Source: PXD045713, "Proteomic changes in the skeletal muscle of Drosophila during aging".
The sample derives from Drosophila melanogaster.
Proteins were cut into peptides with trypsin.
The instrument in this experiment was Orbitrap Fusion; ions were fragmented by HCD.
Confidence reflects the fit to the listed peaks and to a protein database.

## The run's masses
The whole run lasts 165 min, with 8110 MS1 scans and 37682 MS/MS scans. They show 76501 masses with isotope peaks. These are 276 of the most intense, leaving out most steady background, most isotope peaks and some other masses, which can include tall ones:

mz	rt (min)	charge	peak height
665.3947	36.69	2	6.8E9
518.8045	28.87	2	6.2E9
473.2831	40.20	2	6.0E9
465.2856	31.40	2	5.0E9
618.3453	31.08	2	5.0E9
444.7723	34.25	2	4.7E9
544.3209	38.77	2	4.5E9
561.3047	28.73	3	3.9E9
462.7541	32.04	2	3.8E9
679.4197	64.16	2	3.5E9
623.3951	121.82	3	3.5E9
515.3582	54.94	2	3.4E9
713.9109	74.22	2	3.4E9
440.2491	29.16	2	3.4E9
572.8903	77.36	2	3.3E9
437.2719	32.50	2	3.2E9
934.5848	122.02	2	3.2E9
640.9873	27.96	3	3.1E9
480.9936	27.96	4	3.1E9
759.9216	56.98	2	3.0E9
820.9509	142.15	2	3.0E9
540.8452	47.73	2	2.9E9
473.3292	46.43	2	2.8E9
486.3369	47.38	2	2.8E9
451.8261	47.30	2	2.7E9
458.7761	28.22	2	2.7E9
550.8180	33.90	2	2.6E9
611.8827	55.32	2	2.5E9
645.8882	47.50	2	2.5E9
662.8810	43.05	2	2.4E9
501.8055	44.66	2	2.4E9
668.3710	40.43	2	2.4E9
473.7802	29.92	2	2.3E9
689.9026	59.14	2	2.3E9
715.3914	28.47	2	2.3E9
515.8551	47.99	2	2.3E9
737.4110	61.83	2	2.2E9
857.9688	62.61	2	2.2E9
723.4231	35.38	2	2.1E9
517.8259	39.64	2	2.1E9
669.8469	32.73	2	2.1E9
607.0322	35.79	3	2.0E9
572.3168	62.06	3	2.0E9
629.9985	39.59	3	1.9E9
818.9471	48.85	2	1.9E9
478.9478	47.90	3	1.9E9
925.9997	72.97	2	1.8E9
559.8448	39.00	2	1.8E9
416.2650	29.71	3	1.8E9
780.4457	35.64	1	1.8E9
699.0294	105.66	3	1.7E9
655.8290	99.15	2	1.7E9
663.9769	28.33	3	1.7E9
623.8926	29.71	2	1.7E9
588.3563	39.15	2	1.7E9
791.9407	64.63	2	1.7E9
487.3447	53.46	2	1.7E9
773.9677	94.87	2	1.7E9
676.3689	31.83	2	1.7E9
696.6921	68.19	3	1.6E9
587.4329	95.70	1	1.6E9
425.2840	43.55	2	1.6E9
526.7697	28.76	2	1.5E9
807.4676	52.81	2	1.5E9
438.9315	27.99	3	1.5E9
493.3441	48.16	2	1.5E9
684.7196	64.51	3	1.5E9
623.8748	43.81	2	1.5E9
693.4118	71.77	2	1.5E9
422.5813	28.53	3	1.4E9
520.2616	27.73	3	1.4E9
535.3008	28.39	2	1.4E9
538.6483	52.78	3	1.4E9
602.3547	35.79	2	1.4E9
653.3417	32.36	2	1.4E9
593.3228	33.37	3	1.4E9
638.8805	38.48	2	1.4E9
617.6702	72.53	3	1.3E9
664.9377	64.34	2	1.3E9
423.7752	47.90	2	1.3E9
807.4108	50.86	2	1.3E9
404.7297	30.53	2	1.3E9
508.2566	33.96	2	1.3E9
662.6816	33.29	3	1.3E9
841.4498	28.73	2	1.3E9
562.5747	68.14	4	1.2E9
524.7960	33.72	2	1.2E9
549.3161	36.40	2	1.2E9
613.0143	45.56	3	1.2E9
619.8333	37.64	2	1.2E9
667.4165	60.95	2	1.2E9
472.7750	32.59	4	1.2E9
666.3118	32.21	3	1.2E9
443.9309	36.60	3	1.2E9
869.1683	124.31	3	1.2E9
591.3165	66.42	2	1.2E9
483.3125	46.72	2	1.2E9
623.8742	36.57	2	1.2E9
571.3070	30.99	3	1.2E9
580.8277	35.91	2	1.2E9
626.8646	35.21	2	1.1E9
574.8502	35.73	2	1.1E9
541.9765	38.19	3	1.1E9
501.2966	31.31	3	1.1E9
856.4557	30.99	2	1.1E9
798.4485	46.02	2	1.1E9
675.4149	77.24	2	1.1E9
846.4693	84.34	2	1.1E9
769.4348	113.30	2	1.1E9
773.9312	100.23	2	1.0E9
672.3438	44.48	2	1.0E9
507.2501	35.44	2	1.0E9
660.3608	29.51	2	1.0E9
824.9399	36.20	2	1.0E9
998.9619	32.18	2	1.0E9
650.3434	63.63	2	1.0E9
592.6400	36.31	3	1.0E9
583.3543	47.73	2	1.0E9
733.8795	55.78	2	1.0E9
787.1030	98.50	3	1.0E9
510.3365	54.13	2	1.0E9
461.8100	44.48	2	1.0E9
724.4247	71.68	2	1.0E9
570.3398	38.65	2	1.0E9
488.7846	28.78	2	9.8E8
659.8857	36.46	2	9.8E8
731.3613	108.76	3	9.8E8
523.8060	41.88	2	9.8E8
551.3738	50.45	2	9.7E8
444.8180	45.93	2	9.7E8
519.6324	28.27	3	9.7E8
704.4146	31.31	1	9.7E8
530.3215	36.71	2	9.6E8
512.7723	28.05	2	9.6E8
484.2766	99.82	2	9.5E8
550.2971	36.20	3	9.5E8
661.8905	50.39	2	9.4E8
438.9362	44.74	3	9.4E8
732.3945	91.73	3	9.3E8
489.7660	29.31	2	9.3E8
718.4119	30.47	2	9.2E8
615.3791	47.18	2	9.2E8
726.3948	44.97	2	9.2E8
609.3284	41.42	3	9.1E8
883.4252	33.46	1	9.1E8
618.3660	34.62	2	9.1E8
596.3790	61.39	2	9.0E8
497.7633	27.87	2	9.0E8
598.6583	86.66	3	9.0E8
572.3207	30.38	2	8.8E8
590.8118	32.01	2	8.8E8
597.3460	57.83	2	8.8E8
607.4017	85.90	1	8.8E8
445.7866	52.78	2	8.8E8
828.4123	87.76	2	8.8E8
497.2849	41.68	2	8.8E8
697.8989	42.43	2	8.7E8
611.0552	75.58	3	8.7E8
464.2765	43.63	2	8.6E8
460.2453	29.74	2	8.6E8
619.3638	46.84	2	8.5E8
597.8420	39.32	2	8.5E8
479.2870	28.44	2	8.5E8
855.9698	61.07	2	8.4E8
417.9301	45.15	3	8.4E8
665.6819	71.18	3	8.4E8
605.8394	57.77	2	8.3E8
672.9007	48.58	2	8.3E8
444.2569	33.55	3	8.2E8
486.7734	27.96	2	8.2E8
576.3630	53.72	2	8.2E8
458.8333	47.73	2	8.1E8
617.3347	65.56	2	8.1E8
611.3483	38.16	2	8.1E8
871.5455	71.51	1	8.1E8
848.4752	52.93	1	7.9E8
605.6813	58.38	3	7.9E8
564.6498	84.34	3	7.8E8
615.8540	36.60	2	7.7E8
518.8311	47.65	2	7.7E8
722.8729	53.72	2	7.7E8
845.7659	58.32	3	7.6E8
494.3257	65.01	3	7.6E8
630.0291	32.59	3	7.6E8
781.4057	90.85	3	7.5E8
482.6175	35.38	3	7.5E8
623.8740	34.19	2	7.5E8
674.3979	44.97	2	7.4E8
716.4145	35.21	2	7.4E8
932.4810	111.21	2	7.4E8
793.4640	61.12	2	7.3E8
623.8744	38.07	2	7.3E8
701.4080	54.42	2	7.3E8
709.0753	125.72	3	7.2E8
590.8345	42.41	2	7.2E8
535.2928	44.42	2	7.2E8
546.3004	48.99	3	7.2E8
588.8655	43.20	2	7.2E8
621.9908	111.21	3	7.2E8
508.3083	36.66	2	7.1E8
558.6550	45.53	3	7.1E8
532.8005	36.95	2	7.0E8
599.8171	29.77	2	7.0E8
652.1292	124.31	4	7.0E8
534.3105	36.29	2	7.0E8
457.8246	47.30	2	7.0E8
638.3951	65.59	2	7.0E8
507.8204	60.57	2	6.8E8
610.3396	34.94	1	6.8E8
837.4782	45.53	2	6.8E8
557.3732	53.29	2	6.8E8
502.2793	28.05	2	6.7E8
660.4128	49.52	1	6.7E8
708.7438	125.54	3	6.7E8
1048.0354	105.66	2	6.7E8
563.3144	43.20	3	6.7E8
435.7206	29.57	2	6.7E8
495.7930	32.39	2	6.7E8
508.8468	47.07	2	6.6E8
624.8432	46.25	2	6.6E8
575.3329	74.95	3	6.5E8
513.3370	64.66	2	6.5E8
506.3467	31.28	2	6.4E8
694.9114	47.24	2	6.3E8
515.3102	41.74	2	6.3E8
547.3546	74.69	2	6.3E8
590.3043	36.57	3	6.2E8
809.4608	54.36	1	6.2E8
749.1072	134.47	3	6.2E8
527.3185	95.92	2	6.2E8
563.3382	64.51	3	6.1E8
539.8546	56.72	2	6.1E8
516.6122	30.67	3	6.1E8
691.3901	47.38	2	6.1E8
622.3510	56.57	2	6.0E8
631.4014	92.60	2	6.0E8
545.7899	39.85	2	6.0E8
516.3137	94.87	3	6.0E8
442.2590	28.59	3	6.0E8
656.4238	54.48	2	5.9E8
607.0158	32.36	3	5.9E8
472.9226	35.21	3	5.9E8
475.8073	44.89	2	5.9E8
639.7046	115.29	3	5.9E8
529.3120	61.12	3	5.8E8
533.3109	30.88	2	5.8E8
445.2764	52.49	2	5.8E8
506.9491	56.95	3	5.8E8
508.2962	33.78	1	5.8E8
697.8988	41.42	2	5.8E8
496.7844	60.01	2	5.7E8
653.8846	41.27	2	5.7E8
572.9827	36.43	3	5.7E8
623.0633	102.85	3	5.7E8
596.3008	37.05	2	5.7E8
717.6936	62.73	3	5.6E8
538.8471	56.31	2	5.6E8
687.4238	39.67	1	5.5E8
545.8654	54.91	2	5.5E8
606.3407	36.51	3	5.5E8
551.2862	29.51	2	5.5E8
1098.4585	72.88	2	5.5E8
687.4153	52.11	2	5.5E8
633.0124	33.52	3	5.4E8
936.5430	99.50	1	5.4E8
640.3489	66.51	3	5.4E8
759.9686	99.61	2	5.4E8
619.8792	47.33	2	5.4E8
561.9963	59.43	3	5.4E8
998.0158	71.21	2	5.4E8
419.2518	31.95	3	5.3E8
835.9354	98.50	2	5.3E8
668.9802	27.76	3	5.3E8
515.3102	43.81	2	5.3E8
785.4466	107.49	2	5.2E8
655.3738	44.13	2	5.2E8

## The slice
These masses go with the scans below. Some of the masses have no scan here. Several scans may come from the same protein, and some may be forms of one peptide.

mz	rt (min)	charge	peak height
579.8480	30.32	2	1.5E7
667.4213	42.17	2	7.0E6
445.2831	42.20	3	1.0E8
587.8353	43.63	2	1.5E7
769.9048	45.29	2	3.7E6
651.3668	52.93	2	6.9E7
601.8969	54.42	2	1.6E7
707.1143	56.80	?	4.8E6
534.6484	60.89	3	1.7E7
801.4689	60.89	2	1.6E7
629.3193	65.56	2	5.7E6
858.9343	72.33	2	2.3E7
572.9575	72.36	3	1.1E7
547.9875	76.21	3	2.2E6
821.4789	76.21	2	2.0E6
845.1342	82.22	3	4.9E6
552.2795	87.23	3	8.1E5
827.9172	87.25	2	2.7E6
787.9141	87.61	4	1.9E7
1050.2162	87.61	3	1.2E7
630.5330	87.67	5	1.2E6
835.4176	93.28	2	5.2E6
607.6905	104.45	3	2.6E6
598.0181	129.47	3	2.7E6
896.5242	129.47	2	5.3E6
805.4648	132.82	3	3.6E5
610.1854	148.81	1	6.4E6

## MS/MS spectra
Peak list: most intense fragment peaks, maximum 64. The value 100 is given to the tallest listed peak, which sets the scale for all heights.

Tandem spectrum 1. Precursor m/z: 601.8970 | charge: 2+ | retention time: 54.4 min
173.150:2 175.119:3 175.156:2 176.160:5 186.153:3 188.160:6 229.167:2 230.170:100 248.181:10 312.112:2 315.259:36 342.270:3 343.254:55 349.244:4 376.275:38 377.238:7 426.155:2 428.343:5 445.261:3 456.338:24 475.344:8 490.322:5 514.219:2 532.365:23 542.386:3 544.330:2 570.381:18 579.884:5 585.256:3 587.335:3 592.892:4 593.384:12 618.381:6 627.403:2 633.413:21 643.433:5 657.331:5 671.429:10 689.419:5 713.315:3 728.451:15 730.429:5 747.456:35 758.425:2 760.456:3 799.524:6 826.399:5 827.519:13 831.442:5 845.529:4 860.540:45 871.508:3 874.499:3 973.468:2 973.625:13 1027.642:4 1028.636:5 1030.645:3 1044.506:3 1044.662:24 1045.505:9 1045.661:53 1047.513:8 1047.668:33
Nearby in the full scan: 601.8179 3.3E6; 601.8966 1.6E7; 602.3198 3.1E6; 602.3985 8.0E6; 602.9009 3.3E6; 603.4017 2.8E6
Best hit: (tmt)-IINTGVK(tmt), 0.99
From: tRNA (cytosine(34)-C(5))-methyltransferase (Nsun2, Q9W4M9)
Peak annotations: 230.170 [intact tag] | 315.259 [a1] | 343.254 [b1] | 376.275 [y1] | 428.343 [a2] | 456.338 [b2] | 475.344 [y2] | 532.365 [y3] | 542.386 [a3] | 570.381 [b3] | 592.892 [precursor-H2O²⁺] | 593.384 [precursor-NH3²⁺] | 633.413 [y4] | 643.433 [a4] | 671.429 [b4] | 728.451 [b5] | 730.429 [y5-NH3] | 747.456 [y5] | 799.524 [a6] | 827.519 [b6] | 860.540 [y6]

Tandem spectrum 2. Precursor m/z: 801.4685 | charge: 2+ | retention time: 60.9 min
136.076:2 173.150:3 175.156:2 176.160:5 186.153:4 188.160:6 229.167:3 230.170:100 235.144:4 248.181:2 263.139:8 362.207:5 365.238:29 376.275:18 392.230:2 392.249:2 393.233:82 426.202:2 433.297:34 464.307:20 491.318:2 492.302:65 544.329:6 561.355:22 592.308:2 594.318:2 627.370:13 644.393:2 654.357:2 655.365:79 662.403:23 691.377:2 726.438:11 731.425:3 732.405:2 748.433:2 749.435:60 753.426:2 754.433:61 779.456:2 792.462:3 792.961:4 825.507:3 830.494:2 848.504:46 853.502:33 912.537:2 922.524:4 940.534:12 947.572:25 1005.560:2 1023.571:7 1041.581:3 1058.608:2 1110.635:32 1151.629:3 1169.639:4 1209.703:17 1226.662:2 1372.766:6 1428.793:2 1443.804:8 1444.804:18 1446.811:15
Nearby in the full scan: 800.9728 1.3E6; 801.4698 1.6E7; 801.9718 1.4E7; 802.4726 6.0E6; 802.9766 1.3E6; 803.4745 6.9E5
Best hit: (tmt)-YVYVVSTQGK(tmt), 0.99
From: FAD-dependent oxidoreductase domain-containing protein 1 (CG3270, A8WHM4)
Peak annotations: 136.076 [Imm-Y] | 230.170 [intact tag] | 235.144 [int. VY-CO] | 263.139 [int. VY] | 362.207 [int. VYV] | 365.238 [a1] | 376.275 [y1] | 393.233 [b1] | 433.297 [y2] | 464.307 [a2] | 492.302 [b2] | 544.329 [y3-NH3] | 561.355 [y3] | 627.370 [a3] | 644.393 [y4-H2O] | 655.365 [b3] | 662.403 [y4] | 726.438 [a4] | 731.425 [y5-H2O] | 732.405 [y5-NH3] | 749.435 [y5] | 754.433 [b4] | 792.462 [precursor-H2O²⁺] | 792.961 [precursor-NH3²⁺] | 825.507 [a5] | 830.494 [y6-H2O] | 848.504 [y6] | 853.502 [b5] | 912.537 [a6] | 922.524 [b6-H2O] | 940.534 [b6] | 947.572 [y7] | 1023.571 [b7-H2O] | 1041.581 [b7] | 1110.635 [y8] | 1151.629 [b8-H2O] | 1169.639 [b8] | 1209.703 [y9] | 1226.662 [b9]

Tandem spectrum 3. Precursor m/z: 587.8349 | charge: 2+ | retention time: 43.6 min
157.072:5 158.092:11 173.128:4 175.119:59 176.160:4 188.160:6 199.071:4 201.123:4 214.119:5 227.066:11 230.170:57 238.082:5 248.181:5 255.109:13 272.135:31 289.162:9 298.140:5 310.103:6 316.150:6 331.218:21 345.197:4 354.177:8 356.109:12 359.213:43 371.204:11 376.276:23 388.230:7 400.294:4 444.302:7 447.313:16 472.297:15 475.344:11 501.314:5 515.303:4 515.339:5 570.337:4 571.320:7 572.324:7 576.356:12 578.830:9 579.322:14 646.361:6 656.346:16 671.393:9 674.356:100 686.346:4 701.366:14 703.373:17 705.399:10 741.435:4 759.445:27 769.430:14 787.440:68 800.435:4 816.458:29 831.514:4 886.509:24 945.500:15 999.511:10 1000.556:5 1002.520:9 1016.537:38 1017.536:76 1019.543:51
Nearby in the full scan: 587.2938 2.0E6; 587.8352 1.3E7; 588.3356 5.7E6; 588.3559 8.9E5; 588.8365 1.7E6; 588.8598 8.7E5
Best hit: (tmt)-EIDSIVNR, 0.99
From: Uncharacterized protein, isoform B (CG18512, Q9W2Z7)
Peak annotations: 158.092 [y1-NH3] | 173.128 [int. SI-CO] | 175.119 [y1] | 201.123 [int. SI] | 214.119 [int. VN] | 230.170 [intact tag] | 272.135 [y2-NH3] | 289.162 [y2] | 298.140 [int. IDS-H2O] | 316.150 [int. IDS] | 331.218 [a1] | 359.213 [b1] | 371.204 [y3-NH3] | 388.230 [y3] | 444.302 [a2] | 472.297 [b2] | 501.314 [y4] | 570.337 [y5-H2O] | 571.320 [y5-NH3] | 578.830 [precursor-H2O²⁺] | 579.322 [precursor-NH3²⁺] | 646.361 [a4] | 656.346 [b4-H2O] | 674.356 [b4] | 686.346 [y6-NH3] | 703.373 [y6] | 759.445 [a5] | 769.430 [b5-H2O] | 787.440 [b5] | 816.458 [y7] | 886.509 [b6] | 1000.556 [b7]

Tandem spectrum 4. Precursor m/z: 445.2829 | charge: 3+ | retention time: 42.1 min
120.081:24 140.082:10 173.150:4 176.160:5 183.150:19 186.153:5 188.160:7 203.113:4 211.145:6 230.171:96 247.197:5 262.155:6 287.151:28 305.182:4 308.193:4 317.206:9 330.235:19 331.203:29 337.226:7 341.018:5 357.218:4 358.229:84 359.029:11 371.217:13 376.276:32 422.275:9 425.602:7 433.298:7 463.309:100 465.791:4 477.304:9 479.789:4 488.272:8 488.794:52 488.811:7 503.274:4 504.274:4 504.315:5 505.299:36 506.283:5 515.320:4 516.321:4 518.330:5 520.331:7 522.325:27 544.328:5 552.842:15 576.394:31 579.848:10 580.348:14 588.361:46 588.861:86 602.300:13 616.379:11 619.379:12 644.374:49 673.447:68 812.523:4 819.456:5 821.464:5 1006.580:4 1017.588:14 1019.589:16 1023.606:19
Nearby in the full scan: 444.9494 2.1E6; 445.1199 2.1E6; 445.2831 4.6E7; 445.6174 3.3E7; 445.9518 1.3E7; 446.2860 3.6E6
Best hit: (tmt)-QFRPLSK(tmt), 0.99
From: AT21416p (Past1, Q8T8W3)
Peak annotations: 120.081 [Imm-F] | 183.150 [int. PL-CO] | 211.145 [int. PL] | 230.171 [intact tag] | 330.235 [a1] | 331.203 [b3²⁺] | 337.226 [y4²⁺] | 358.229 [b1] | 371.217 [b4-NH3²⁺] | 376.276 [y1] | 463.309 [y2] | 477.304 [a2] | 479.789 [b6²⁺] | 488.272 [b2-NH3] | 488.811 [y6²⁺] | 505.299 [b2] | 576.394 [y3] | 644.374 [b3-NH3] | 673.447 [y4] | 812.523 [y5-NH3]

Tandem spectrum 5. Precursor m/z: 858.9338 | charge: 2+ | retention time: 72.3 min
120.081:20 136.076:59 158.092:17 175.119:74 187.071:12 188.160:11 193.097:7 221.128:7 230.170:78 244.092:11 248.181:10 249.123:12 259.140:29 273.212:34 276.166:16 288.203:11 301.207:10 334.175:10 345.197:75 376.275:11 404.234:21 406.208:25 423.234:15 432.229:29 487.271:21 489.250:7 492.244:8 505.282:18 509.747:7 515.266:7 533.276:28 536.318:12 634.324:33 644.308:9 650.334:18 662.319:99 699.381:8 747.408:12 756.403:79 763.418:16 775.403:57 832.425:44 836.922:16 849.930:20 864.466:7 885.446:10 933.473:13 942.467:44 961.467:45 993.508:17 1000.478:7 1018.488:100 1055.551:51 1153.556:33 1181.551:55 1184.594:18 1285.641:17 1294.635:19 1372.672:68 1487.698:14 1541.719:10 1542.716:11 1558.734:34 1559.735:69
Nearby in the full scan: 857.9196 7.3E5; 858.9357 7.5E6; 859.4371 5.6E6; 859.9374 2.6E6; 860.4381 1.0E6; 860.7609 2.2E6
Best hit: (tmt)-DSTELGEGYLFTR, 0.99
From: RE18634p (Nrx, Q6NN26)
Peak annotations: 120.081 [Imm-F] | 136.076 [Imm-Y] | 158.092 [y1-NH3] | 175.119 [y1] | 187.071 [int. GE] | 221.128 [int. FT-CO] | 230.170 [intact tag] | 244.092 [int. GEG] | 249.123 [int. FT] | 259.140 [y2-NH3] | 276.166 [y2] | 334.175 [int. GYL] | 345.197 [b1] | 404.234 [a2] | 406.208 [y3-NH3] | 423.234 [y3] | 432.229 [b2] | 505.282 [a3] | 515.266 [b3-H2O] | 533.276 [b3] | 536.318 [y4] | 634.324 [y11-H2O²⁺] | 644.308 [b4-H2O] | 662.319 [b4] | 699.381 [y5] | 747.408 [a5] | 756.403 [y6] | 775.403 [b5] | 832.425 [b6] | 849.930 [precursor-H2O²⁺] | 885.446 [y7] | 933.473 [a7] | 942.467 [y8] | 961.467 [b7] | 1000.478 [b8-H2O] | 1018.488 [b8] | 1055.551 [y9] | 1153.556 [a9] | 1181.551 [b9] | 1184.594 [y10] | 1285.641 [y11] | 1294.635 [b10] | 1372.672 [y12]

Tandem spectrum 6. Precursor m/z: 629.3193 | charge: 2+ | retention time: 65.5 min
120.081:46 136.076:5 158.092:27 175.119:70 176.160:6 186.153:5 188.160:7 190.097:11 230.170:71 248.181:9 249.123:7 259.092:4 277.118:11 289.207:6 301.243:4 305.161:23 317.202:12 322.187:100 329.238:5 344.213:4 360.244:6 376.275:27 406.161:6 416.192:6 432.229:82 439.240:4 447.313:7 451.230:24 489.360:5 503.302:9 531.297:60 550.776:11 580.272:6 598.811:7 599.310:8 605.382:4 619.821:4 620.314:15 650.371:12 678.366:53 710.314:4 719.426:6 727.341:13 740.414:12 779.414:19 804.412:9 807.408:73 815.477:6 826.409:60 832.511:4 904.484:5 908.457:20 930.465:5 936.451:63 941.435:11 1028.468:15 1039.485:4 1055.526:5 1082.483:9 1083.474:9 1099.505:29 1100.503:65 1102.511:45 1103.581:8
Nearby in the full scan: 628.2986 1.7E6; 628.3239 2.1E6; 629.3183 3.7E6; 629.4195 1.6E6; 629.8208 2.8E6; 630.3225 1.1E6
Best hit: (tmt)-SDVFEEFR, 0.99
From: protein-tyrosine-phosphatase (CG18479, Q0KI81)
Peak annotations: 120.081 [Imm-F] | 158.092 [y1-NH3] | 175.119 [y1] | 230.170 [intact tag] | 249.123 [int. FE-CO] | 259.092 [int. EE] | 277.118 [int. FE] | 289.207 [a1] | 305.161 [y2-NH3] | 317.202 [b1] | 322.187 [y2] | 406.161 [int. FEE] | 432.229 [b2] | 451.230 [y3] | 503.302 [a3] | 531.297 [b3] | 580.272 [y4] | 620.314 [precursor-H2O²⁺] | 650.371 [a4] | 678.366 [b4] | 710.314 [y5-NH3] | 727.341 [y5] | 779.414 [a5] | 807.408 [b5] | 826.409 [y6] | 908.457 [a6] | 936.451 [b6] | 941.435 [y7]

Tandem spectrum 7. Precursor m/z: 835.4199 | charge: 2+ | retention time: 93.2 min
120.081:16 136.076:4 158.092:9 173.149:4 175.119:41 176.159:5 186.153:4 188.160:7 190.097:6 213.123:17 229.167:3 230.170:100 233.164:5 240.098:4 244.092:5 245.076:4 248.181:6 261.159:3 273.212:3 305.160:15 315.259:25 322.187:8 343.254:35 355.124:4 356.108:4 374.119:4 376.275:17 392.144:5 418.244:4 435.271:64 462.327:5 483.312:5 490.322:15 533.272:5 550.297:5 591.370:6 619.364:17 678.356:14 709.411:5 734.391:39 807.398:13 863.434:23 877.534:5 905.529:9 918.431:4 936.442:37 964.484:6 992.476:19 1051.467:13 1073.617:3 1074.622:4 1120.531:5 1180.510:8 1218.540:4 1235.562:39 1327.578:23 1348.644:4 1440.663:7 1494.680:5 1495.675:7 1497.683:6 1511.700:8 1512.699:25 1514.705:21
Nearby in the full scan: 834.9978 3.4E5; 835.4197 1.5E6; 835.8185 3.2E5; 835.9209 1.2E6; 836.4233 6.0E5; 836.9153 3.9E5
Best hit: (tmt)-LFEDEEQDLFR, 0.99
From: AT21416p (Past1, Q8T8W3)
Peak annotations: 120.081 [Imm-F] | 158.092 [y1-NH3] | 175.119 [y1] | 230.170 [intact tag] | 233.164 [int. LF-CO] | 244.092 [int. QD] | 245.076 [int. ED] | 261.159 [int. LF] | 305.160 [y2-NH3] | 315.259 [a1] | 322.187 [y2] | 343.254 [b1] | 356.108 [int. EDE-H2O] | 374.119 [int. EDE] | 392.144 [int. FED] | 418.244 [y3-NH3] | 435.271 [y3] | 462.327 [a2] | 490.322 [b2] | 533.272 [y4-NH3] | 550.297 [y4] | 591.370 [a3] | 619.364 [b3] | 678.356 [y5] | 734.391 [b4] | 807.398 [y6] | 863.434 [b5] | 918.431 [y7-H2O] | 936.442 [y7] | 964.484 [a6] | 992.476 [b6] | 1051.467 [y8] | 1120.531 [b7] | 1180.510 [y9] | 1218.540 [b8-NH3] | 1235.562 [b8] | 1327.578 [y10] | 1348.644 [b9]

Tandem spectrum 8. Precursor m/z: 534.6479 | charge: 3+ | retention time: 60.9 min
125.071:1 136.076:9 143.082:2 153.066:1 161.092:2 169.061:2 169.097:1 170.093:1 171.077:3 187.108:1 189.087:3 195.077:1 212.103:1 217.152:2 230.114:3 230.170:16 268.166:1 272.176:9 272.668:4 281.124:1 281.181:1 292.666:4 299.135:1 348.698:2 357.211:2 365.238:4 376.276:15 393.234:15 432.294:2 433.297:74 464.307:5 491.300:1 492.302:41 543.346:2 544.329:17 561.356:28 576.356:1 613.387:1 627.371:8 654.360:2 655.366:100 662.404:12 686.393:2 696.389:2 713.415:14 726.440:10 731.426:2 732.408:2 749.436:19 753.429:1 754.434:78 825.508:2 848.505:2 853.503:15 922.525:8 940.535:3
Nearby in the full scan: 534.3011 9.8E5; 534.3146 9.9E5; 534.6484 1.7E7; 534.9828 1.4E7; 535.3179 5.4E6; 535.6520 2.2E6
Same neutral mass as scan 2, at another charge and at about the same time. Shared peaks include that scan's b5, b6, y1, y2, y3, y4, y5 and y6.
Best hit: (tmt)-YVYVVSTQGK(tmt), 0.99
From: FAD-dependent oxidoreductase domain-containing protein 1 (CG3270, A8WHM4)
Peak annotations: 136.076 [Imm-Y] | 161.092 [int. ST-CO] | 169.097 [int. VS-H2O] | 171.077 [int. ST-H2O] | 187.108 [int. VS] | 189.087 [int. ST] | 212.103 [int. TQ-H2O] | 217.152 [y2²⁺] | 230.114 [int. TQ] | 230.170 [intact tag] | 272.668 [y3-NH3²⁺] | 281.181 [y3²⁺] | 365.238 [a1] | 376.276 [y1] | 393.234 [b1] | 433.297 [y2] | 464.307 [a2] | 492.302 [b2] | 543.346 [y3-H2O] | 544.329 [y3-NH3] | 561.356 [y3] | 627.371 [a3] | 655.366 [b3] | 662.404 [y4] | 726.440 [a4] | 731.426 [y5-H2O] | 732.408 [y5-NH3] | 749.436 [y5] | 754.434 [b4] | 825.508 [a5] | 848.505 [y6] | 853.503 [b5] | 922.525 [b6-H2O] | 940.535 [b6]

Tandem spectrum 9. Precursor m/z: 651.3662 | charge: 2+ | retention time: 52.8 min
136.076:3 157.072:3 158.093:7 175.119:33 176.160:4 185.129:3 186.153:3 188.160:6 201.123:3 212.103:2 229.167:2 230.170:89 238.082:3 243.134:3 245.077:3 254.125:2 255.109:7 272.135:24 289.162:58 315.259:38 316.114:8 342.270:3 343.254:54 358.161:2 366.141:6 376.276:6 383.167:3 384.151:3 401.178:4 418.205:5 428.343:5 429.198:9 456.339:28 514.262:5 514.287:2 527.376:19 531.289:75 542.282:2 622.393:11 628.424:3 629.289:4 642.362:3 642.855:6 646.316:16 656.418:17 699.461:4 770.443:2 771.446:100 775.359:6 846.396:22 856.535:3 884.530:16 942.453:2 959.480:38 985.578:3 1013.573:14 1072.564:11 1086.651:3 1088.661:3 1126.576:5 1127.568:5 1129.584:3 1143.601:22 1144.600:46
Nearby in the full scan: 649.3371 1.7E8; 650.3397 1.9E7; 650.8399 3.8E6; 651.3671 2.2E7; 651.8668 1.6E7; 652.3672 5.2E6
Best hit: (tmt)-IIAEDIENR, 0.99
From: Lectin type C (lectin-28C, Q9VLW1)
Peak annotations: 158.093 [y1-NH3] | 175.119 [y1] | 185.129 [int. IA] | 230.170 [intact tag] | 243.134 [int. IE] | 245.077 [int. ED] | 272.135 [y2-NH3] | 289.162 [y2] | 315.259 [a1] | 316.114 [int. AED] | 343.254 [b1] | 358.161 [int. EDI] | 401.178 [y3-NH3] | 418.205 [y3] | 428.343 [a2] | 429.198 [int. IAED] | 456.339 [b2] | 514.262 [y4-NH3] | 527.376 [b3] | 531.289 [y4] | 628.424 [a4] | 629.289 [y5-NH3] | 642.362 [precursor-H2O²⁺] | 642.855 [precursor-NH3²⁺] | 646.316 [y5] | 656.418 [b4] | 771.446 [b5] | 775.359 [y6] | 846.396 [y7] | 856.535 [a6] | 884.530 [b6] | 942.453 [y8-NH3] | 959.480 [y8] | 985.578 [a7] | 1013.573 [b7]

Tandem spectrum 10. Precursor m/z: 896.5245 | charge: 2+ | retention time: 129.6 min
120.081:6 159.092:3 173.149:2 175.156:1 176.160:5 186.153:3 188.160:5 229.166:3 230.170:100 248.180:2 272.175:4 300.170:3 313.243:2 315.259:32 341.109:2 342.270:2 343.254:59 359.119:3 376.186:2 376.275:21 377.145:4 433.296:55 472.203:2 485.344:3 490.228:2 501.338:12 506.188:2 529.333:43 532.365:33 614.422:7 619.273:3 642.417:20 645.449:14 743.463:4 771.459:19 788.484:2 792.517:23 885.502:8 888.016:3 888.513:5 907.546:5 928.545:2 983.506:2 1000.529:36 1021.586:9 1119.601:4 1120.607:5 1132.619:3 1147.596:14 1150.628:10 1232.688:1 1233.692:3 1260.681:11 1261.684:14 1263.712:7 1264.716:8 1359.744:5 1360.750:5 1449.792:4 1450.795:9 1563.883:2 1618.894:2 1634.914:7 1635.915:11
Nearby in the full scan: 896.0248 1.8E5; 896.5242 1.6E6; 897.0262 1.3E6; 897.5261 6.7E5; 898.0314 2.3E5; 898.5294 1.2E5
Best hit: (tmt)-LWLENDFLVGK(tmt), 0.99
From: FI16621p1 (CG30005-RA, H0RNE2)
Peak annotations: 120.081 [Imm-F] | 159.092 [Imm-W] | 230.170 [intact tag] | 272.175 [int. WL-CO] | 300.170 [int. WL] | 315.259 [a1] | 341.109 [int. END-H2O] | 343.254 [b1] | 359.119 [int. END] | 376.186 [int. DFL] | 376.275 [y1] | 377.145 [int. NDF] | 433.296 [y2] | 472.203 [int. LEND] | 490.228 [int. NDFL] | 501.338 [a2] | 506.188 [int. ENDF] | 529.333 [b2] | 532.365 [y3] | 614.422 [a3] | 642.417 [b3] | 645.449 [y4] | 743.463 [a4] | 771.459 [b4] | 792.517 [y5] | 885.502 [b5] | 888.016 [precursor-NH3²⁺] | 888.513 [precursor-NH3²⁺ isotope] | 907.546 [y6] | 983.506 [b6-NH3] | 1000.529 [b6] | 1021.586 [y7] | 1119.601 [a7] | 1120.607 [a7 isotope] | 1132.619 [y8-H2O] | 1147.596 [b7] | 1150.628 [y8] | 1232.688 [a8] | 1260.681 [b8] | 1261.684 [b8 isotope] | 1263.712 [y9] | 1264.716 [y9 isotope] | 1359.744 [b9] | 1360.750 [b9 isotope] | 1449.792 [y10]

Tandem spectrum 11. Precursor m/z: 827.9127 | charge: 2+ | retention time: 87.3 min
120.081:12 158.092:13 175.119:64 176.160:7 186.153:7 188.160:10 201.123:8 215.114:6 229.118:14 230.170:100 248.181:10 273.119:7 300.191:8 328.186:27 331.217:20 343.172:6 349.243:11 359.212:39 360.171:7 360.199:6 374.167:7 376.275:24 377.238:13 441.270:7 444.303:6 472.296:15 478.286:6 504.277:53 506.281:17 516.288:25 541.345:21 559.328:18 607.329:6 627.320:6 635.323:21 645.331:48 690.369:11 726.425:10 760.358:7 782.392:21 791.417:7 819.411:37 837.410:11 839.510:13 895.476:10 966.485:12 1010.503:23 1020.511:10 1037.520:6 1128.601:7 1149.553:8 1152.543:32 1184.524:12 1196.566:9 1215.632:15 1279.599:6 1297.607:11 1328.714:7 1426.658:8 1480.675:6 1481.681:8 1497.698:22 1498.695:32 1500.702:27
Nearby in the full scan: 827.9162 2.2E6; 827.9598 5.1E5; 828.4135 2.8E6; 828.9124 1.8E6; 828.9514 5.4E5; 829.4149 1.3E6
Best hit: (tmt)-FEEFIDEGVGAGR, 0.90
From: Uncharacterized protein, isoform G (Dmel\CG10543, A0A6M3Q7L9)
Peak annotations: 120.081 [Imm-F] | 158.092 [y1-NH3] | 175.119 [y1] | 215.114 [y2-NH3] | 230.170 [intact tag] | 343.172 [y4-NH3] | 349.243 [a1] | 360.199 [y4] | 377.238 [b1] | 478.286 [a2] | 506.281 [b2] | 516.288 [y6] | 607.329 [a3] | 627.320 [y7-H2O] | 635.323 [b3] | 645.331 [y7] | 760.358 [y8] | 782.392 [b4] | 819.411 [precursor-NH3²⁺] | 895.476 [b5] | 1010.503 [b6] | 1020.511 [y10] | 1149.553 [y11] | 1196.566 [b8]
Probably co-isolated: (tmt)-ELSMEFADITDR (2+, m/z 828.41): 472.296 [b2] | 504.277 [y4] | 559.328 [b3] | 690.369 [b4] | 837.410 [y7] | 966.485 [b6] | 1037.520 [b7] | 1152.543 [b8] | 1184.524 [y10] | 1297.607 [y11]

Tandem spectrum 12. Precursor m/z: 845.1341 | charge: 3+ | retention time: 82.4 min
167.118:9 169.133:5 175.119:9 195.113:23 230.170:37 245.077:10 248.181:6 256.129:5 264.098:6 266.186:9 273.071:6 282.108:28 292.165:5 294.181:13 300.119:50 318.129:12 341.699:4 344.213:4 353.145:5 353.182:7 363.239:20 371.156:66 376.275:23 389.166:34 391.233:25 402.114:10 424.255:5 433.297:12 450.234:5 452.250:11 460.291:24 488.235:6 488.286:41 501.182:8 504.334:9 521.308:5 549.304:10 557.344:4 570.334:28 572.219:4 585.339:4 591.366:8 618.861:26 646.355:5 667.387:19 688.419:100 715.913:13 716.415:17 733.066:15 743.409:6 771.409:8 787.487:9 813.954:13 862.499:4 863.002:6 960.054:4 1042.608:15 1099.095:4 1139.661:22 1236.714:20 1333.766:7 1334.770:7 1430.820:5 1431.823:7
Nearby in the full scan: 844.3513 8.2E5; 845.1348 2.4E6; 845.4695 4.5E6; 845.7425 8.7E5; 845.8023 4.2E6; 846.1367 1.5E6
Best hit: (ac)-SSTAVQPPPPVPPPPPSAVPSAGK(tmt), 0.99
From: Mitochondrial pyruvate carrier (Mpc2a, Q9VHB1)
Peak annotations: 167.118 [int. PP-CO] | 195.113 [int. PP] | 230.170 [intact tag] | 256.129 [int. PSA] | 292.165 [int. PPP] | 294.181 [int. PPV] | 300.119 [b3-H2O] | 318.129 [b3] | 353.182 [int. PPSA] | 371.156 [b4-H2O] | 376.275 [y1] | 389.166 [b4] | 391.233 [int. PPPV] | 433.297 [y2] | 450.234 [int. PPPSA] | 452.250 [int. PPSAV] | 488.235 [b5] | 488.286 [int. PPPPV] | 504.334 [y3] | 549.304 [int. PPPSAV] | 570.334 [y10²⁺] | 585.339 [int. PPPPVP] | 591.366 [y4] | 618.861 [y11²⁺] | 667.387 [y12²⁺] | 688.419 [y5] | 715.913 [y13²⁺] | 716.415 [y13²⁺ isotope] | 787.487 [y6] | 862.499 [y16²⁺] | 863.002 [y16²⁺ isotope] | 1042.608 [y9] | 1139.661 [y10] | 1236.714 [y11] | 1333.766 [y12] | 1334.770 [y12 isotope] | 1430.820 [y13] | 1431.823 [y13 isotope]

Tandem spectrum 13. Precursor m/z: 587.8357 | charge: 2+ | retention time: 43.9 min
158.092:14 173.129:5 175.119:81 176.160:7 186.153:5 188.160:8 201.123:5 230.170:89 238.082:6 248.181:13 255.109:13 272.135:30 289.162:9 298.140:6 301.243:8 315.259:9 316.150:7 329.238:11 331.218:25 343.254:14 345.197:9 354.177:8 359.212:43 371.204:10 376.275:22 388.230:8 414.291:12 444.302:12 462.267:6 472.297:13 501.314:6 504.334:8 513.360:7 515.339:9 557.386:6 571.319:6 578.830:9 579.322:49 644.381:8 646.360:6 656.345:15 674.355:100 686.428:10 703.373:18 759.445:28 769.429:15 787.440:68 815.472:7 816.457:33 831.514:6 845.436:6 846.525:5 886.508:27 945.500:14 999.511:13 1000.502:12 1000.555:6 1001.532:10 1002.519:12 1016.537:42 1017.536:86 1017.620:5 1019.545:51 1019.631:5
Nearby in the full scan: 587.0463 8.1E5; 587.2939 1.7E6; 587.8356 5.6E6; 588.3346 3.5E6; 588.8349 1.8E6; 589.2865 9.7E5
Same precursor as scan 3 and at about the same time. Recurring here: scan 3's b6, b7, y1, y2, y3, y4, y6 and y7.
Best hit: (tmt)-EIDSIVNR, 0.99
From: Uncharacterized protein, isoform B (CG18512, Q9W2Z7)
Peak annotations: 158.092 [y1-NH3] | 173.129 [int. SI-CO] | 175.119 [y1] | 201.123 [int. SI] | 230.170 [intact tag] | 272.135 [y2-NH3] | 289.162 [y2] | 298.140 [int. IDS-H2O] | 316.150 [int. IDS] | 331.218 [a1] | 359.212 [b1] | 371.204 [y3-NH3] | 388.230 [y3] | 444.302 [a2] | 472.297 [b2] | 501.314 [y4] | 571.319 [y5-NH3] | 578.830 [precursor-H2O²⁺] | 579.322 [precursor-NH3²⁺] | 646.360 [a4] | 656.345 [b4-H2O] | 674.355 [b4] | 703.373 [y6] | 759.445 [a5] | 769.429 [b5-H2O] | 787.440 [b5] | 816.457 [y7] | 886.508 [b6] | 1000.555 [b7]

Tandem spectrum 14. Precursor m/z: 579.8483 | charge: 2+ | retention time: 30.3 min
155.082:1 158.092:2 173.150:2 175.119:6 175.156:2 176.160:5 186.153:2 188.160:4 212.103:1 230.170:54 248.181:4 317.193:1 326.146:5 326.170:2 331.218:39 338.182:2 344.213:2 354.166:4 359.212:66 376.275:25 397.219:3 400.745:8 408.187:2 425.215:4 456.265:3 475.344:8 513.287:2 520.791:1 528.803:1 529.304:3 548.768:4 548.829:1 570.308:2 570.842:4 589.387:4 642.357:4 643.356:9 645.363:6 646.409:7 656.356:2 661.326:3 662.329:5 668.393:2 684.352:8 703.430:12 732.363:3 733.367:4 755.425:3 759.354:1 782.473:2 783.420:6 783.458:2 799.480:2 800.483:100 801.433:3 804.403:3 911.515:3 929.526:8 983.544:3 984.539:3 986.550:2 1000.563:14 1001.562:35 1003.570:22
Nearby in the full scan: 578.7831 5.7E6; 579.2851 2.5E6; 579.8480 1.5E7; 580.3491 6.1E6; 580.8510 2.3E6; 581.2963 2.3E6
Best hit: (tmt)-EPGGNVK(tmt), 0.99
From: RE18634p (Nrx, Q6NN26)
Peak annotations: 155.082 [int. PG] | 212.103 [int. PGG] | 230.170 [intact tag] | 326.146 [int. PGGN] | 331.218 [a1] | 359.212 [b1] | 376.275 [y1] | 400.745 [y6²⁺] | 425.215 [int. PGGNV] | 456.265 [b2] | 475.344 [y2] | 513.287 [b3] | 570.308 [b4] | 570.842 [precursor-H2O²⁺] | 589.387 [y3] | 646.409 [y4] | 656.356 [a5] | 684.352 [b5] | 703.430 [y5] | 755.425 [a6] | 783.420 [b6] | 783.458 [y6-NH3] | 800.483 [y6]

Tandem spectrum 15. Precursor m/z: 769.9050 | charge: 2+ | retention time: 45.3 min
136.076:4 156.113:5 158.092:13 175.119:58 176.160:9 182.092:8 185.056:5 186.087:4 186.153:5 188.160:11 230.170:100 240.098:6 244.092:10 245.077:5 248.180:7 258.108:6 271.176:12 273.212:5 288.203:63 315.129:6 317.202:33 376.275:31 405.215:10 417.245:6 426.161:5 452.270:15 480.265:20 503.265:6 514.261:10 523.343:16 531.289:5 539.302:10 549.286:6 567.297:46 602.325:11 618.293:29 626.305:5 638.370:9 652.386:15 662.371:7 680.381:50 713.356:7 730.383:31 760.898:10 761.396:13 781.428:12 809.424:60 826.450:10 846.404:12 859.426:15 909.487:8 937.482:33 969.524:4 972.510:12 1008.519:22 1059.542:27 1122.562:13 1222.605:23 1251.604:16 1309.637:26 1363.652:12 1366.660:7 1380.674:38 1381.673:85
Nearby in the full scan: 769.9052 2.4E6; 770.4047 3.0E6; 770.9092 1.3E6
Best hit: (tmt)-SYSLEQANELR, 0.99
From: protein-tyrosine-phosphatase (CG18479, Q0KI81)
Peak annotations: 136.076 [Imm-Y] | 158.092 [y1-NH3] | 175.119 [y1] | 186.087 [int. AN] | 230.170 [intact tag] | 240.098 [int. EQ-H2O] | 244.092 [int. NE] | 258.108 [int. EQ] | 271.176 [y2-NH3] | 288.203 [y2] | 315.129 [int. ANE] | 317.202 [b1] | 417.245 [y3] | 452.270 [a2] | 480.265 [b2] | 514.261 [y4-NH3] | 531.289 [y4] | 539.302 [a3] | 549.286 [b3-H2O] | 567.297 [b3] | 602.325 [y5] | 652.386 [a4] | 662.371 [b4-H2O] | 680.381 [b4] | 713.356 [y6-NH3] | 730.383 [y6] | 760.898 [precursor-H2O²⁺] | 761.396 [precursor-NH3²⁺] | 781.428 [a5] | 809.424 [b5] | 859.426 [y7] | 909.487 [a6] | 937.482 [b6] | 972.510 [y8] | 1008.519 [b7] | 1059.542 [y9] | 1122.562 [b8] | 1222.605 [y10] | 1251.604 [b9]

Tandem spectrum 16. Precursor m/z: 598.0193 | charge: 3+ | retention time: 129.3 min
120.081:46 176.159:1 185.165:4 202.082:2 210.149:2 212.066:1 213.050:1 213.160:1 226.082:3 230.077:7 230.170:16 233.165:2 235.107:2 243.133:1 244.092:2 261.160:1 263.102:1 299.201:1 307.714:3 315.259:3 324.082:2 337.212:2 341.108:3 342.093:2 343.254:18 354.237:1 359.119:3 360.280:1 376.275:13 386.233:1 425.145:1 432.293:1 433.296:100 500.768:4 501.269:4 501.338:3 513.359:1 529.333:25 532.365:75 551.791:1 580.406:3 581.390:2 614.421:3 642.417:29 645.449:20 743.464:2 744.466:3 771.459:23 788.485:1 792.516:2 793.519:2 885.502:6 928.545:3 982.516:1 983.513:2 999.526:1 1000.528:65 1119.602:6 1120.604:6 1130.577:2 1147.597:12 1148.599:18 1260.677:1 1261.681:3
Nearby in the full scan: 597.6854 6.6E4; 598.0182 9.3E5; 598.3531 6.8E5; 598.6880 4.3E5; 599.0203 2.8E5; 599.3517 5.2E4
Same neutral mass as scan 10, in a different charge state and at about the same time. The peaks in common include scan 10's b6, b7, b8, y1, y2, y3, y4 and y5.
Best hit: (tmt)-LWLENDFLVGK(tmt), 0.99
From: FI16621p1 (CG30005-RA, H0RNE2)
Peak annotations: 120.081 [Imm-F] | 185.165 [int. LV-CO] | 202.082 [int. ND-CO] | 213.160 [int. LV] | 226.082 [int. EN-H2O] | 230.077 [int. ND] | 230.170 [intact tag] | 233.165 [int. FL-CO] | 235.107 [int. DF-CO] | 243.133 [int. LE] | 244.092 [int. EN] | 261.160 [int. FL] | 263.102 [int. DF] | 315.259 [a1] | 341.108 [int. END-H2O] | 343.254 [b1] | 359.119 [int. END] | 376.275 [y1] | 433.296 [y2] | 501.338 [a2] | 529.333 [b2] | 532.365 [y3] | 614.421 [a3] | 642.417 [b3] | 645.449 [y4] | 743.464 [a4] | 771.459 [b4] | 792.516 [y5] | 793.519 [y5 isotope] | 885.502 [b5] | 982.516 [b6-H2O] | 1000.528 [b6] | 1119.602 [a7] | 1120.604 [a7 isotope] | 1130.577 [b7-NH3] | 1147.597 [b7] | 1260.677 [b8]

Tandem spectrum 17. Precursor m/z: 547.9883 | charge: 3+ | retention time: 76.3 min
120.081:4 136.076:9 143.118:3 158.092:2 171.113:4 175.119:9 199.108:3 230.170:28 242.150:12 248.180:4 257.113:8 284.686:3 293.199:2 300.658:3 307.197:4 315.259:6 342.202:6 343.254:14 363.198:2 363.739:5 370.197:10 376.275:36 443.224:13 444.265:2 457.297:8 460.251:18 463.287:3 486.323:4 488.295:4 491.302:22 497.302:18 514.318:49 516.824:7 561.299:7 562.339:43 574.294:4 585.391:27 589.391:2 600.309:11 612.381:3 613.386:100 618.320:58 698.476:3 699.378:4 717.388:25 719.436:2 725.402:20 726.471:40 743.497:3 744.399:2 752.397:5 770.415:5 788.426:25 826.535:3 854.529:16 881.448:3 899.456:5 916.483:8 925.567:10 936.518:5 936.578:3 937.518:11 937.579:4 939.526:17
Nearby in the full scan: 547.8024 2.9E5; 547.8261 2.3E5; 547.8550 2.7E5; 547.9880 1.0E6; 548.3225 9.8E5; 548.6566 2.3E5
Best hit: (tmt)-INGVLQAVGTPTSR, 0.99
From: Protein bark beetle (bark, M9NDE3)
Peak annotations: 143.118 [int. AV-CO] | 158.092 [y1-NH3] | 171.113 [int. AV] | 175.119 [y1] | 199.108 [int. TP] | 230.170 [intact tag] | 242.150 [int. LQ] | 300.658 [y6-H2O²⁺] | 315.259 [a1] | 343.254 [b1] | 363.198 [y3] | 443.224 [y4-NH3] | 457.297 [b2] | 460.251 [y4] | 486.323 [a3] | 514.318 [b3] | 561.299 [y5] | 585.391 [a4] | 600.309 [y6-H2O] | 613.386 [b4] | 618.320 [y6] | 698.476 [a5] | 699.378 [y7-H2O] | 717.388 [y7] | 726.471 [b5] | 770.415 [y8-H2O] | 788.426 [y8] | 826.535 [a6] | 854.529 [b6] | 899.456 [y9-NH3] | 916.483 [y9] | 925.567 [b7]

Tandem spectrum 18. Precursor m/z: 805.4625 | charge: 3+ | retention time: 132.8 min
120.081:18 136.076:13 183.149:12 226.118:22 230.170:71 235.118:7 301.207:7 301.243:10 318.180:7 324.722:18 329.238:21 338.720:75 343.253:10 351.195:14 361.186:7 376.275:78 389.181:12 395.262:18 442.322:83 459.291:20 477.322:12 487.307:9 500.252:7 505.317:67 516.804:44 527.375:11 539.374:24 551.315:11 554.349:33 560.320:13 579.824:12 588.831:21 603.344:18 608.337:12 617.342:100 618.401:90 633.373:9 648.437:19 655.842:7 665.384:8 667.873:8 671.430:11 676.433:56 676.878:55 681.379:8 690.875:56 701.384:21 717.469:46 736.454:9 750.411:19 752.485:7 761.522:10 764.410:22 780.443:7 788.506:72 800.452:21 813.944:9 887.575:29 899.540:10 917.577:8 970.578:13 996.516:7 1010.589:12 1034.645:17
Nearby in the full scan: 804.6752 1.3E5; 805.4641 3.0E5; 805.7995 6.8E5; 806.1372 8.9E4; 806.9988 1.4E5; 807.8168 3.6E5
Best hit: (tmt)-VLPHLQDSGGFFVAVLEK(tmt), 0.90
From: tRNA (cytosine(34)-C(5))-methyltransferase (Nsun2, Q9W4M9)
Peak annotations: 120.081 [Imm-F] | 230.170 [intact tag] | 235.118 [int. PH] | 301.243 [a1] | 318.180 [int. FVA] | 329.238 [b1] | 338.720 [b4²⁺] | 376.275 [y1] | 395.262 [b5²⁺] | 442.322 [b2] | 459.291 [b6²⁺] | 487.307 [y2-H2O] | 505.317 [y2] | 516.804 [b7²⁺] | 539.374 [b3] | 551.315 [b8-H2O²⁺] | 560.320 [b8²⁺] | 579.824 [b9-H2O²⁺] | 588.831 [b9²⁺] | 608.337 [b10-H2O²⁺] | 617.342 [b10²⁺] | 618.401 [y3] | 648.437 [a4] | 676.433 [b4] | 690.875 [b11²⁺] | 717.469 [y4] | 764.410 [b12²⁺] | 788.506 [y5] | 813.944 [b13²⁺] | 887.575 [y6] | 917.577 [b6] | 1034.645 [y7]

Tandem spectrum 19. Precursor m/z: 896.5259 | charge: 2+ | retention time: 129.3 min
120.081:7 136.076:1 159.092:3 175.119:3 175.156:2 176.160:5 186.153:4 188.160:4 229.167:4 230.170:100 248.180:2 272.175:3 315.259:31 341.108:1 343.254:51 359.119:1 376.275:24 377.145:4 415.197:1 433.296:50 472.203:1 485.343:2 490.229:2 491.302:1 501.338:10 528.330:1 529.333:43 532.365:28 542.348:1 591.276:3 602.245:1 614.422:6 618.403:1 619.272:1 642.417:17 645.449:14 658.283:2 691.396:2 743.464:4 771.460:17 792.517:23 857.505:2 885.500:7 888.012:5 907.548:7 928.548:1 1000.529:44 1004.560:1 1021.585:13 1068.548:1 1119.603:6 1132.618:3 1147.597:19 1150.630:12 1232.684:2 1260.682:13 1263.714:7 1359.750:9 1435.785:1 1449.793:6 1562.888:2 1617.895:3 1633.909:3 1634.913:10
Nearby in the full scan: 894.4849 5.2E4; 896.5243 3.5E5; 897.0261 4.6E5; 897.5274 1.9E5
Same neutral mass as scan 16, at another charge and at about the same time. The peaks in common include scan 16's b6, b7, b8, y1, y2, y3, y4 and y5.
Best hit: (tmt)-LWLENDFLVGK(tmt), 0.99
From: FI16621p1 (CG30005-RA, H0RNE2)
Peak annotations: 120.081 [Imm-F] | 159.092 [Imm-W] | 230.170 [intact tag] | 315.259 [a1] | 341.108 [int. END-H2O] | 343.254 [b1] | 359.119 [int. END] | 376.275 [y1] | 377.145 [int. NDF] | 433.296 [y2] | 472.203 [int. LEND] | 490.229 [int. NDFL] | 501.338 [a2] | 529.333 [b2] | 532.365 [y3] | 614.422 [a3] | 642.417 [b3] | 645.449 [y4] | 743.464 [a4] | 771.460 [b4] | 792.517 [y5] | 857.505 [a5] | 885.500 [b5] | 888.012 [precursor-NH3²⁺] | 907.548 [y6] | 1000.529 [b6] | 1004.560 [y7-NH3] | 1021.585 [y7] | 1119.603 [a7] | 1132.618 [y8-H2O] | 1147.597 [b7] | 1150.630 [y8] | 1232.684 [a8] | 1260.682 [b8] | 1263.714 [y9] | 1359.750 [b9] | 1449.793 [y10]

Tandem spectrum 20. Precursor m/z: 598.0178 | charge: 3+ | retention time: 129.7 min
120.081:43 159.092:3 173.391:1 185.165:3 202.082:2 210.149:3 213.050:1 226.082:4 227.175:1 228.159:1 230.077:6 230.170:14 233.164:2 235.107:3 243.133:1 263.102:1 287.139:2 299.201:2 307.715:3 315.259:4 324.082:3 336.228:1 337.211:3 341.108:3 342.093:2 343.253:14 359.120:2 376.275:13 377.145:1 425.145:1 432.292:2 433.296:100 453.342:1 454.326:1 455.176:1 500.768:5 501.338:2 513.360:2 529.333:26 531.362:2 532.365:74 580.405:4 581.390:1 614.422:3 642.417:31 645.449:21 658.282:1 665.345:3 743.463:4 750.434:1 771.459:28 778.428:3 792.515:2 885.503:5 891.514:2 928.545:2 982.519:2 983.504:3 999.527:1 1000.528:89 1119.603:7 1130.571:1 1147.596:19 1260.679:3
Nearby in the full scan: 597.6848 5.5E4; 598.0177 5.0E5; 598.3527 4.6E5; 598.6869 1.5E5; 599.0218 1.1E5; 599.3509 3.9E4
Same neutral mass as scan 10, in a different charge state and at about the same time. Shared peaks include that scan's b6, b7, b8, y1, y2, y3, y4 and y5.
Best hit: (tmt)-LWLENDFLVGK(tmt), 0.99
From: FI16621p1 (CG30005-RA, H0RNE2)
Peak annotations: 120.081 [Imm-F] | 159.092 [Imm-W] | 202.082 [int. ND-CO] | 230.077 [int. ND] | 230.170 [intact tag] | 235.107 [int. DF-CO] | 243.133 [int. LE] | 263.102 [int. DF] | 315.259 [a1] | 341.108 [int. END-H2O] | 343.253 [b1] | 359.120 [int. END] | 376.275 [y1] | 377.145 [int. NDF] | 433.296 [y2] | 501.338 [a2] | 529.333 [b2] | 532.365 [y3] | 614.422 [a3] | 642.417 [b3] | 645.449 [y4] | 743.463 [a4] | 771.459 [b4] | 792.515 [y5] | 885.503 [b5] | 982.519 [b6-H2O] | 983.504 [b6-NH3] | 1000.528 [b6] | 1119.603 [a7] | 1130.571 [b7-NH3] | 1147.596 [b7] | 1260.679 [b8]

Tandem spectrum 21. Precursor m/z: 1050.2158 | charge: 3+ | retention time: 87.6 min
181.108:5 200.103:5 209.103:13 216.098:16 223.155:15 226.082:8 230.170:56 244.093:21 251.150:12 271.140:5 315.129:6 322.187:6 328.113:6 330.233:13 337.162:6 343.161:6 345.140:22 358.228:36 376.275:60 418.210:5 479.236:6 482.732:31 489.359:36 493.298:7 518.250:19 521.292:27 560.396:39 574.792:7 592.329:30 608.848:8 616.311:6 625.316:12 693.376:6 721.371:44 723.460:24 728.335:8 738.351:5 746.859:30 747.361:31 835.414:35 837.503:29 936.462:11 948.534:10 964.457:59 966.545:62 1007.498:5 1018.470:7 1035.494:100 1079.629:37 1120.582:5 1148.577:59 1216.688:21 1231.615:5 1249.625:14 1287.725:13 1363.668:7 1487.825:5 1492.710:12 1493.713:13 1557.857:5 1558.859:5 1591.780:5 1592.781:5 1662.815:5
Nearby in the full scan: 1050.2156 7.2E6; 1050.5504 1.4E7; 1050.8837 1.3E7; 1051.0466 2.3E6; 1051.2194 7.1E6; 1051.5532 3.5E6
Best hit: (tmt)-QYAENEAITNEVAAQAHIENYALK(tmt), 0.99
From: IP15869p (Q29QY8)
Peak annotations: 181.108 [int. AH-CO] | 200.103 [int. AQ] | 209.103 [int. AH] | 216.098 [int. TN] | 223.155 [int. HI-CO] | 226.082 [int. EN-H2O] | 230.170 [intact tag] | 244.093 [int. EN] | 251.150 [int. HI] | 271.140 [int. AAQ] | 315.129 [int. AEN] | 322.187 [int. AHI] | 330.233 [a1] | 337.162 [int. QAH] | 343.161 [int. NEV] | 345.140 [int. TNE] | 358.228 [b1] | 376.275 [y1] | 489.359 [y2] | 493.298 [a2] | 521.292 [b2] | 560.396 [y3] | 592.329 [b3] | 608.848 [y8²⁺] | 693.376 [a4] | 721.371 [b4] | 723.460 [y4] | 835.414 [b5] | 837.503 [y5] | 936.462 [a6] | 948.534 [y6-H2O] | 964.457 [b6] | 966.545 [y6] | 1007.498 [a7] | 1018.470 [b7-NH3] | 1035.494 [b7] | 1079.629 [y7] | 1120.582 [a8] | 1148.577 [b8] | 1216.688 [y8] | 1231.615 [b9-H2O] | 1249.625 [b9] | 1287.725 [y9] | 1363.668 [b10] | 1492.710 [b11] | 1493.713 [b11 isotope] | 1557.857 [y12] | 1558.859 [y12 isotope] | 1591.780 [b12] | 1592.781 [b12 isotope] | 1662.815 [b13]

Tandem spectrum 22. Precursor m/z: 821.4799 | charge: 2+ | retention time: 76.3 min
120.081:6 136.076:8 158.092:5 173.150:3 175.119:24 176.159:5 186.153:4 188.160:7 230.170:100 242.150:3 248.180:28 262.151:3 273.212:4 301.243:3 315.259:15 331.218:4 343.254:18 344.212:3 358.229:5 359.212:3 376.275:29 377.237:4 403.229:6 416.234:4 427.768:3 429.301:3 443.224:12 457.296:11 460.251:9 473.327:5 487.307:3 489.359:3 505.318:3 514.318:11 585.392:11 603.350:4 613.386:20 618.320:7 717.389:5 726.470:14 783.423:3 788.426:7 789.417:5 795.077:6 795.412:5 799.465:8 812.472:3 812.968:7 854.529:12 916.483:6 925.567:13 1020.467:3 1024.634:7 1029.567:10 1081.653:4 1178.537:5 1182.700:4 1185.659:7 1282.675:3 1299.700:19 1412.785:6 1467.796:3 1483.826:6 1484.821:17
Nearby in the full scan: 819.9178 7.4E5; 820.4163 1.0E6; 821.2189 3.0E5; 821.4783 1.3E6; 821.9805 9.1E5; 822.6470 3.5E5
Same neutral mass as scan 17, in a different charge state and at about the same time. The peaks in common include that scan's b6, b7, y1, y4, y6, y7, y8 and y9.
Best hit: (tmt)-INGVLQAVGTPTSR, 0.99
From: Protein bark beetle (bark, M9NDE3)
Peak annotations: 158.092 [y1-NH3] | 175.119 [y1] | 230.170 [intact tag] | 242.150 [int. LQ] | 262.151 [y2] | 315.259 [a1] | 343.254 [b1] | 429.301 [a2] | 443.224 [y4-NH3] | 457.296 [b2] | 460.251 [y4] | 514.318 [b3] | 585.392 [a4] | 613.386 [b4] | 618.320 [y6] | 717.389 [y7] | 726.470 [b5] | 788.426 [y8] | 812.472 [precursor-H2O²⁺] | 812.968 [precursor-NH3²⁺] | 854.529 [b6] | 916.483 [y9] | 925.567 [b7] | 1024.634 [b8] | 1029.567 [y10] | 1081.653 [b9] | 1182.700 [b10] | 1185.659 [y12] | 1282.675 [y13-NH3] | 1299.700 [y13]

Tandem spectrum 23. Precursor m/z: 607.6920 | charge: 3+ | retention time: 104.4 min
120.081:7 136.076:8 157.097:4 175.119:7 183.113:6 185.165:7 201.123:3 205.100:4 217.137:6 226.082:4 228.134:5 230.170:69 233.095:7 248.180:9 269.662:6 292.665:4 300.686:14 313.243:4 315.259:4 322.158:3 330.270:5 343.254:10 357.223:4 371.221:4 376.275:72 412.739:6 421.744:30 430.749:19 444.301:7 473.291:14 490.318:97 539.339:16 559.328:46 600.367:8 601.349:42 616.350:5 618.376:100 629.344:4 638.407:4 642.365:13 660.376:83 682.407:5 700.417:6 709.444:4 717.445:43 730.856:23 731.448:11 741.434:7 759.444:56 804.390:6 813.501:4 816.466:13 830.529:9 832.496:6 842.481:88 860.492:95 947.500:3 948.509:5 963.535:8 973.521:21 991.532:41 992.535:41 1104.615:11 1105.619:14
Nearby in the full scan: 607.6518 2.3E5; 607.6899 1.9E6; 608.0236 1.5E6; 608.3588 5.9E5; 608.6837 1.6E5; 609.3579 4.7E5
Best hit: (tmt)-LTDTVTMLVQNK(tmt), 0.99
From: Discs large 5, isoform A (Dlg5, Q9VKG8)
Peak annotations: 183.113 [int. TV-H2O] | 201.123 [int. TV] | 205.100 [int. TM-CO] | 228.134 [int. VQ] | 230.170 [intact tag] | 233.095 [int. TM] | 315.259 [a1] | 343.254 [b1] | 376.275 [y1] | 444.301 [b2] | 473.291 [y2-NH3] | 490.318 [y2] | 559.328 [b3] | 600.367 [y3-H2O] | 601.349 [y3-NH3] | 618.376 [y3] | 642.365 [b4-H2O] | 660.376 [b4] | 700.417 [y4-NH3] | 717.445 [y4] | 731.448 [a5] | 741.434 [b5-H2O] | 759.444 [b5] | 813.501 [y5-NH3] | 830.529 [y5] | 832.496 [a6] | 842.481 [b6-H2O] | 860.492 [b6] | 963.535 [a7] | 973.521 [b7-H2O] | 991.532 [b7] | 992.535 [b7 isotope] | 1104.615 [b8] | 1105.619 [b8 isotope]

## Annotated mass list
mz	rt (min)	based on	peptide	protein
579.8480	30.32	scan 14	(tmt)-EPGGNVK(tmt)	Nrx
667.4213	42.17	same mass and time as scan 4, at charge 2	(tmt)-QFRPLSK(tmt)	Past1
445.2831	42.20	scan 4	(tmt)-QFRPLSK(tmt)	Past1
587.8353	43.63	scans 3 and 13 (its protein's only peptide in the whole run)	(tmt)-EIDSIVNR	Uncharacterized protein, isoform B (Q9W2Z7) (rests on one peptide)
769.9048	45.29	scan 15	(tmt)-SYSLEQANELR	protein-tyrosine-phosphatase (Q0KI81)
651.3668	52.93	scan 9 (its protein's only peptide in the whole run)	(tmt)-IIAEDIENR	lectin-28C (rests on one peptide)
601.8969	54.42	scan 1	(tmt)-IINTGVK(tmt)	Nsun2
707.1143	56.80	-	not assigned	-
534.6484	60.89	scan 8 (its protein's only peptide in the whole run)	(tmt)-YVYVVSTQGK(tmt)	FAD-dependent oxidoreductase domain-containing protein 1 (A8WHM4) (rests on one peptide)
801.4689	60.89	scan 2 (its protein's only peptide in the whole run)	(tmt)-YVYVVSTQGK(tmt)	FAD-dependent oxidoreductase domain-containing protein 1 (A8WHM4) (rests on one peptide)
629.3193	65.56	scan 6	(tmt)-SDVFEEFR	protein-tyrosine-phosphatase (Q0KI81)
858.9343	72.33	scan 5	(tmt)-DSTELGEGYLFTR	Nrx
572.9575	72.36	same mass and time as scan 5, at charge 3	(tmt)-DSTELGEGYLFTR	Nrx
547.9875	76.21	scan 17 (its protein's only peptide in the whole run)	(tmt)-INGVLQAVGTPTSR	bark (rests on one peptide)
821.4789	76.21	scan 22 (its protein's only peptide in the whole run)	(tmt)-INGVLQAVGTPTSR	bark (rests on one peptide)
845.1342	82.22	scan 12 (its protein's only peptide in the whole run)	(ac)-SSTAVQPPPPVPPPPPSAVPSAGK(tmt)	Mpc2a (rests on one peptide)
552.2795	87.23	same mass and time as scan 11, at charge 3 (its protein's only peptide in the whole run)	(tmt)-FEEFIDEGVGAGR	Uncharacterized protein, isoform G (A0A6M3Q7L9) (rests on one peptide)
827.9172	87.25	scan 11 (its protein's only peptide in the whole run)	(tmt)-FEEFIDEGVGAGR	Uncharacterized protein, isoform G (A0A6M3Q7L9) (rests on one peptide)
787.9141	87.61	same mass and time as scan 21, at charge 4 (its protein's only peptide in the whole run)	(tmt)-QYAENEAITNEVAAQAHIENYALK(tmt)	IP15869p (Q29QY8) (rests on one peptide)
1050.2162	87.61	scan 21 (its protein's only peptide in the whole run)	(tmt)-QYAENEAITNEVAAQAHIENYALK(tmt)	IP15869p (Q29QY8) (rests on one peptide)
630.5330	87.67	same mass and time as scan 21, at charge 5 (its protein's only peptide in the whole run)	(tmt)-QYAENEAITNEVAAQAHIENYALK(tmt)	IP15869p (Q29QY8) (rests on one peptide)
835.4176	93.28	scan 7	(tmt)-LFEDEEQDLFR	Past1
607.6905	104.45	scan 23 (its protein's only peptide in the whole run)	(tmt)-LTDTVTMLVQNK(tmt)	Dlg5 (rests on one peptide)
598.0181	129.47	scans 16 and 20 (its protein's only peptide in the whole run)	(tmt)-LWLENDFLVGK(tmt)	FI16621p1 (H0RNE2) (rests on one peptide)
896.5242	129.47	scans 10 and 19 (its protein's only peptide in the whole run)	(tmt)-LWLENDFLVGK(tmt)	FI16621p1 (H0RNE2) (rests on one peptide)
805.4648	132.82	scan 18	(tmt)-VLPHLQDSGGFFVAVLEK(tmt)	Nsun2
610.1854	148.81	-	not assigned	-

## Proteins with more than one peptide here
- Scans 1 and 18: 2 peptides of tRNA (cytosine(34)-C(5))-methyltransferase (Nsun2, Q9W4M9). These scans cover residues 414-431 and 552-558 of its 746 residues.
- Scans 4 and 7: 2 peptides of AT21416p (Past1, Q8T8W3). These scans cover residues 124-130 and 273-283 of its 540 residues.
- Scans 5 and 14: 2 peptides of RE18634p (Nrx, Q6NN26). These scans cover residues 134-140 and 350-362 of its 1284 residues.
- Scans 6 and 15: 2 peptides of protein-tyrosine-phosphatase (CG18479, Q0KI81). These scans cover residues 1109-1116 and 1300-1310 of its 1429 residues.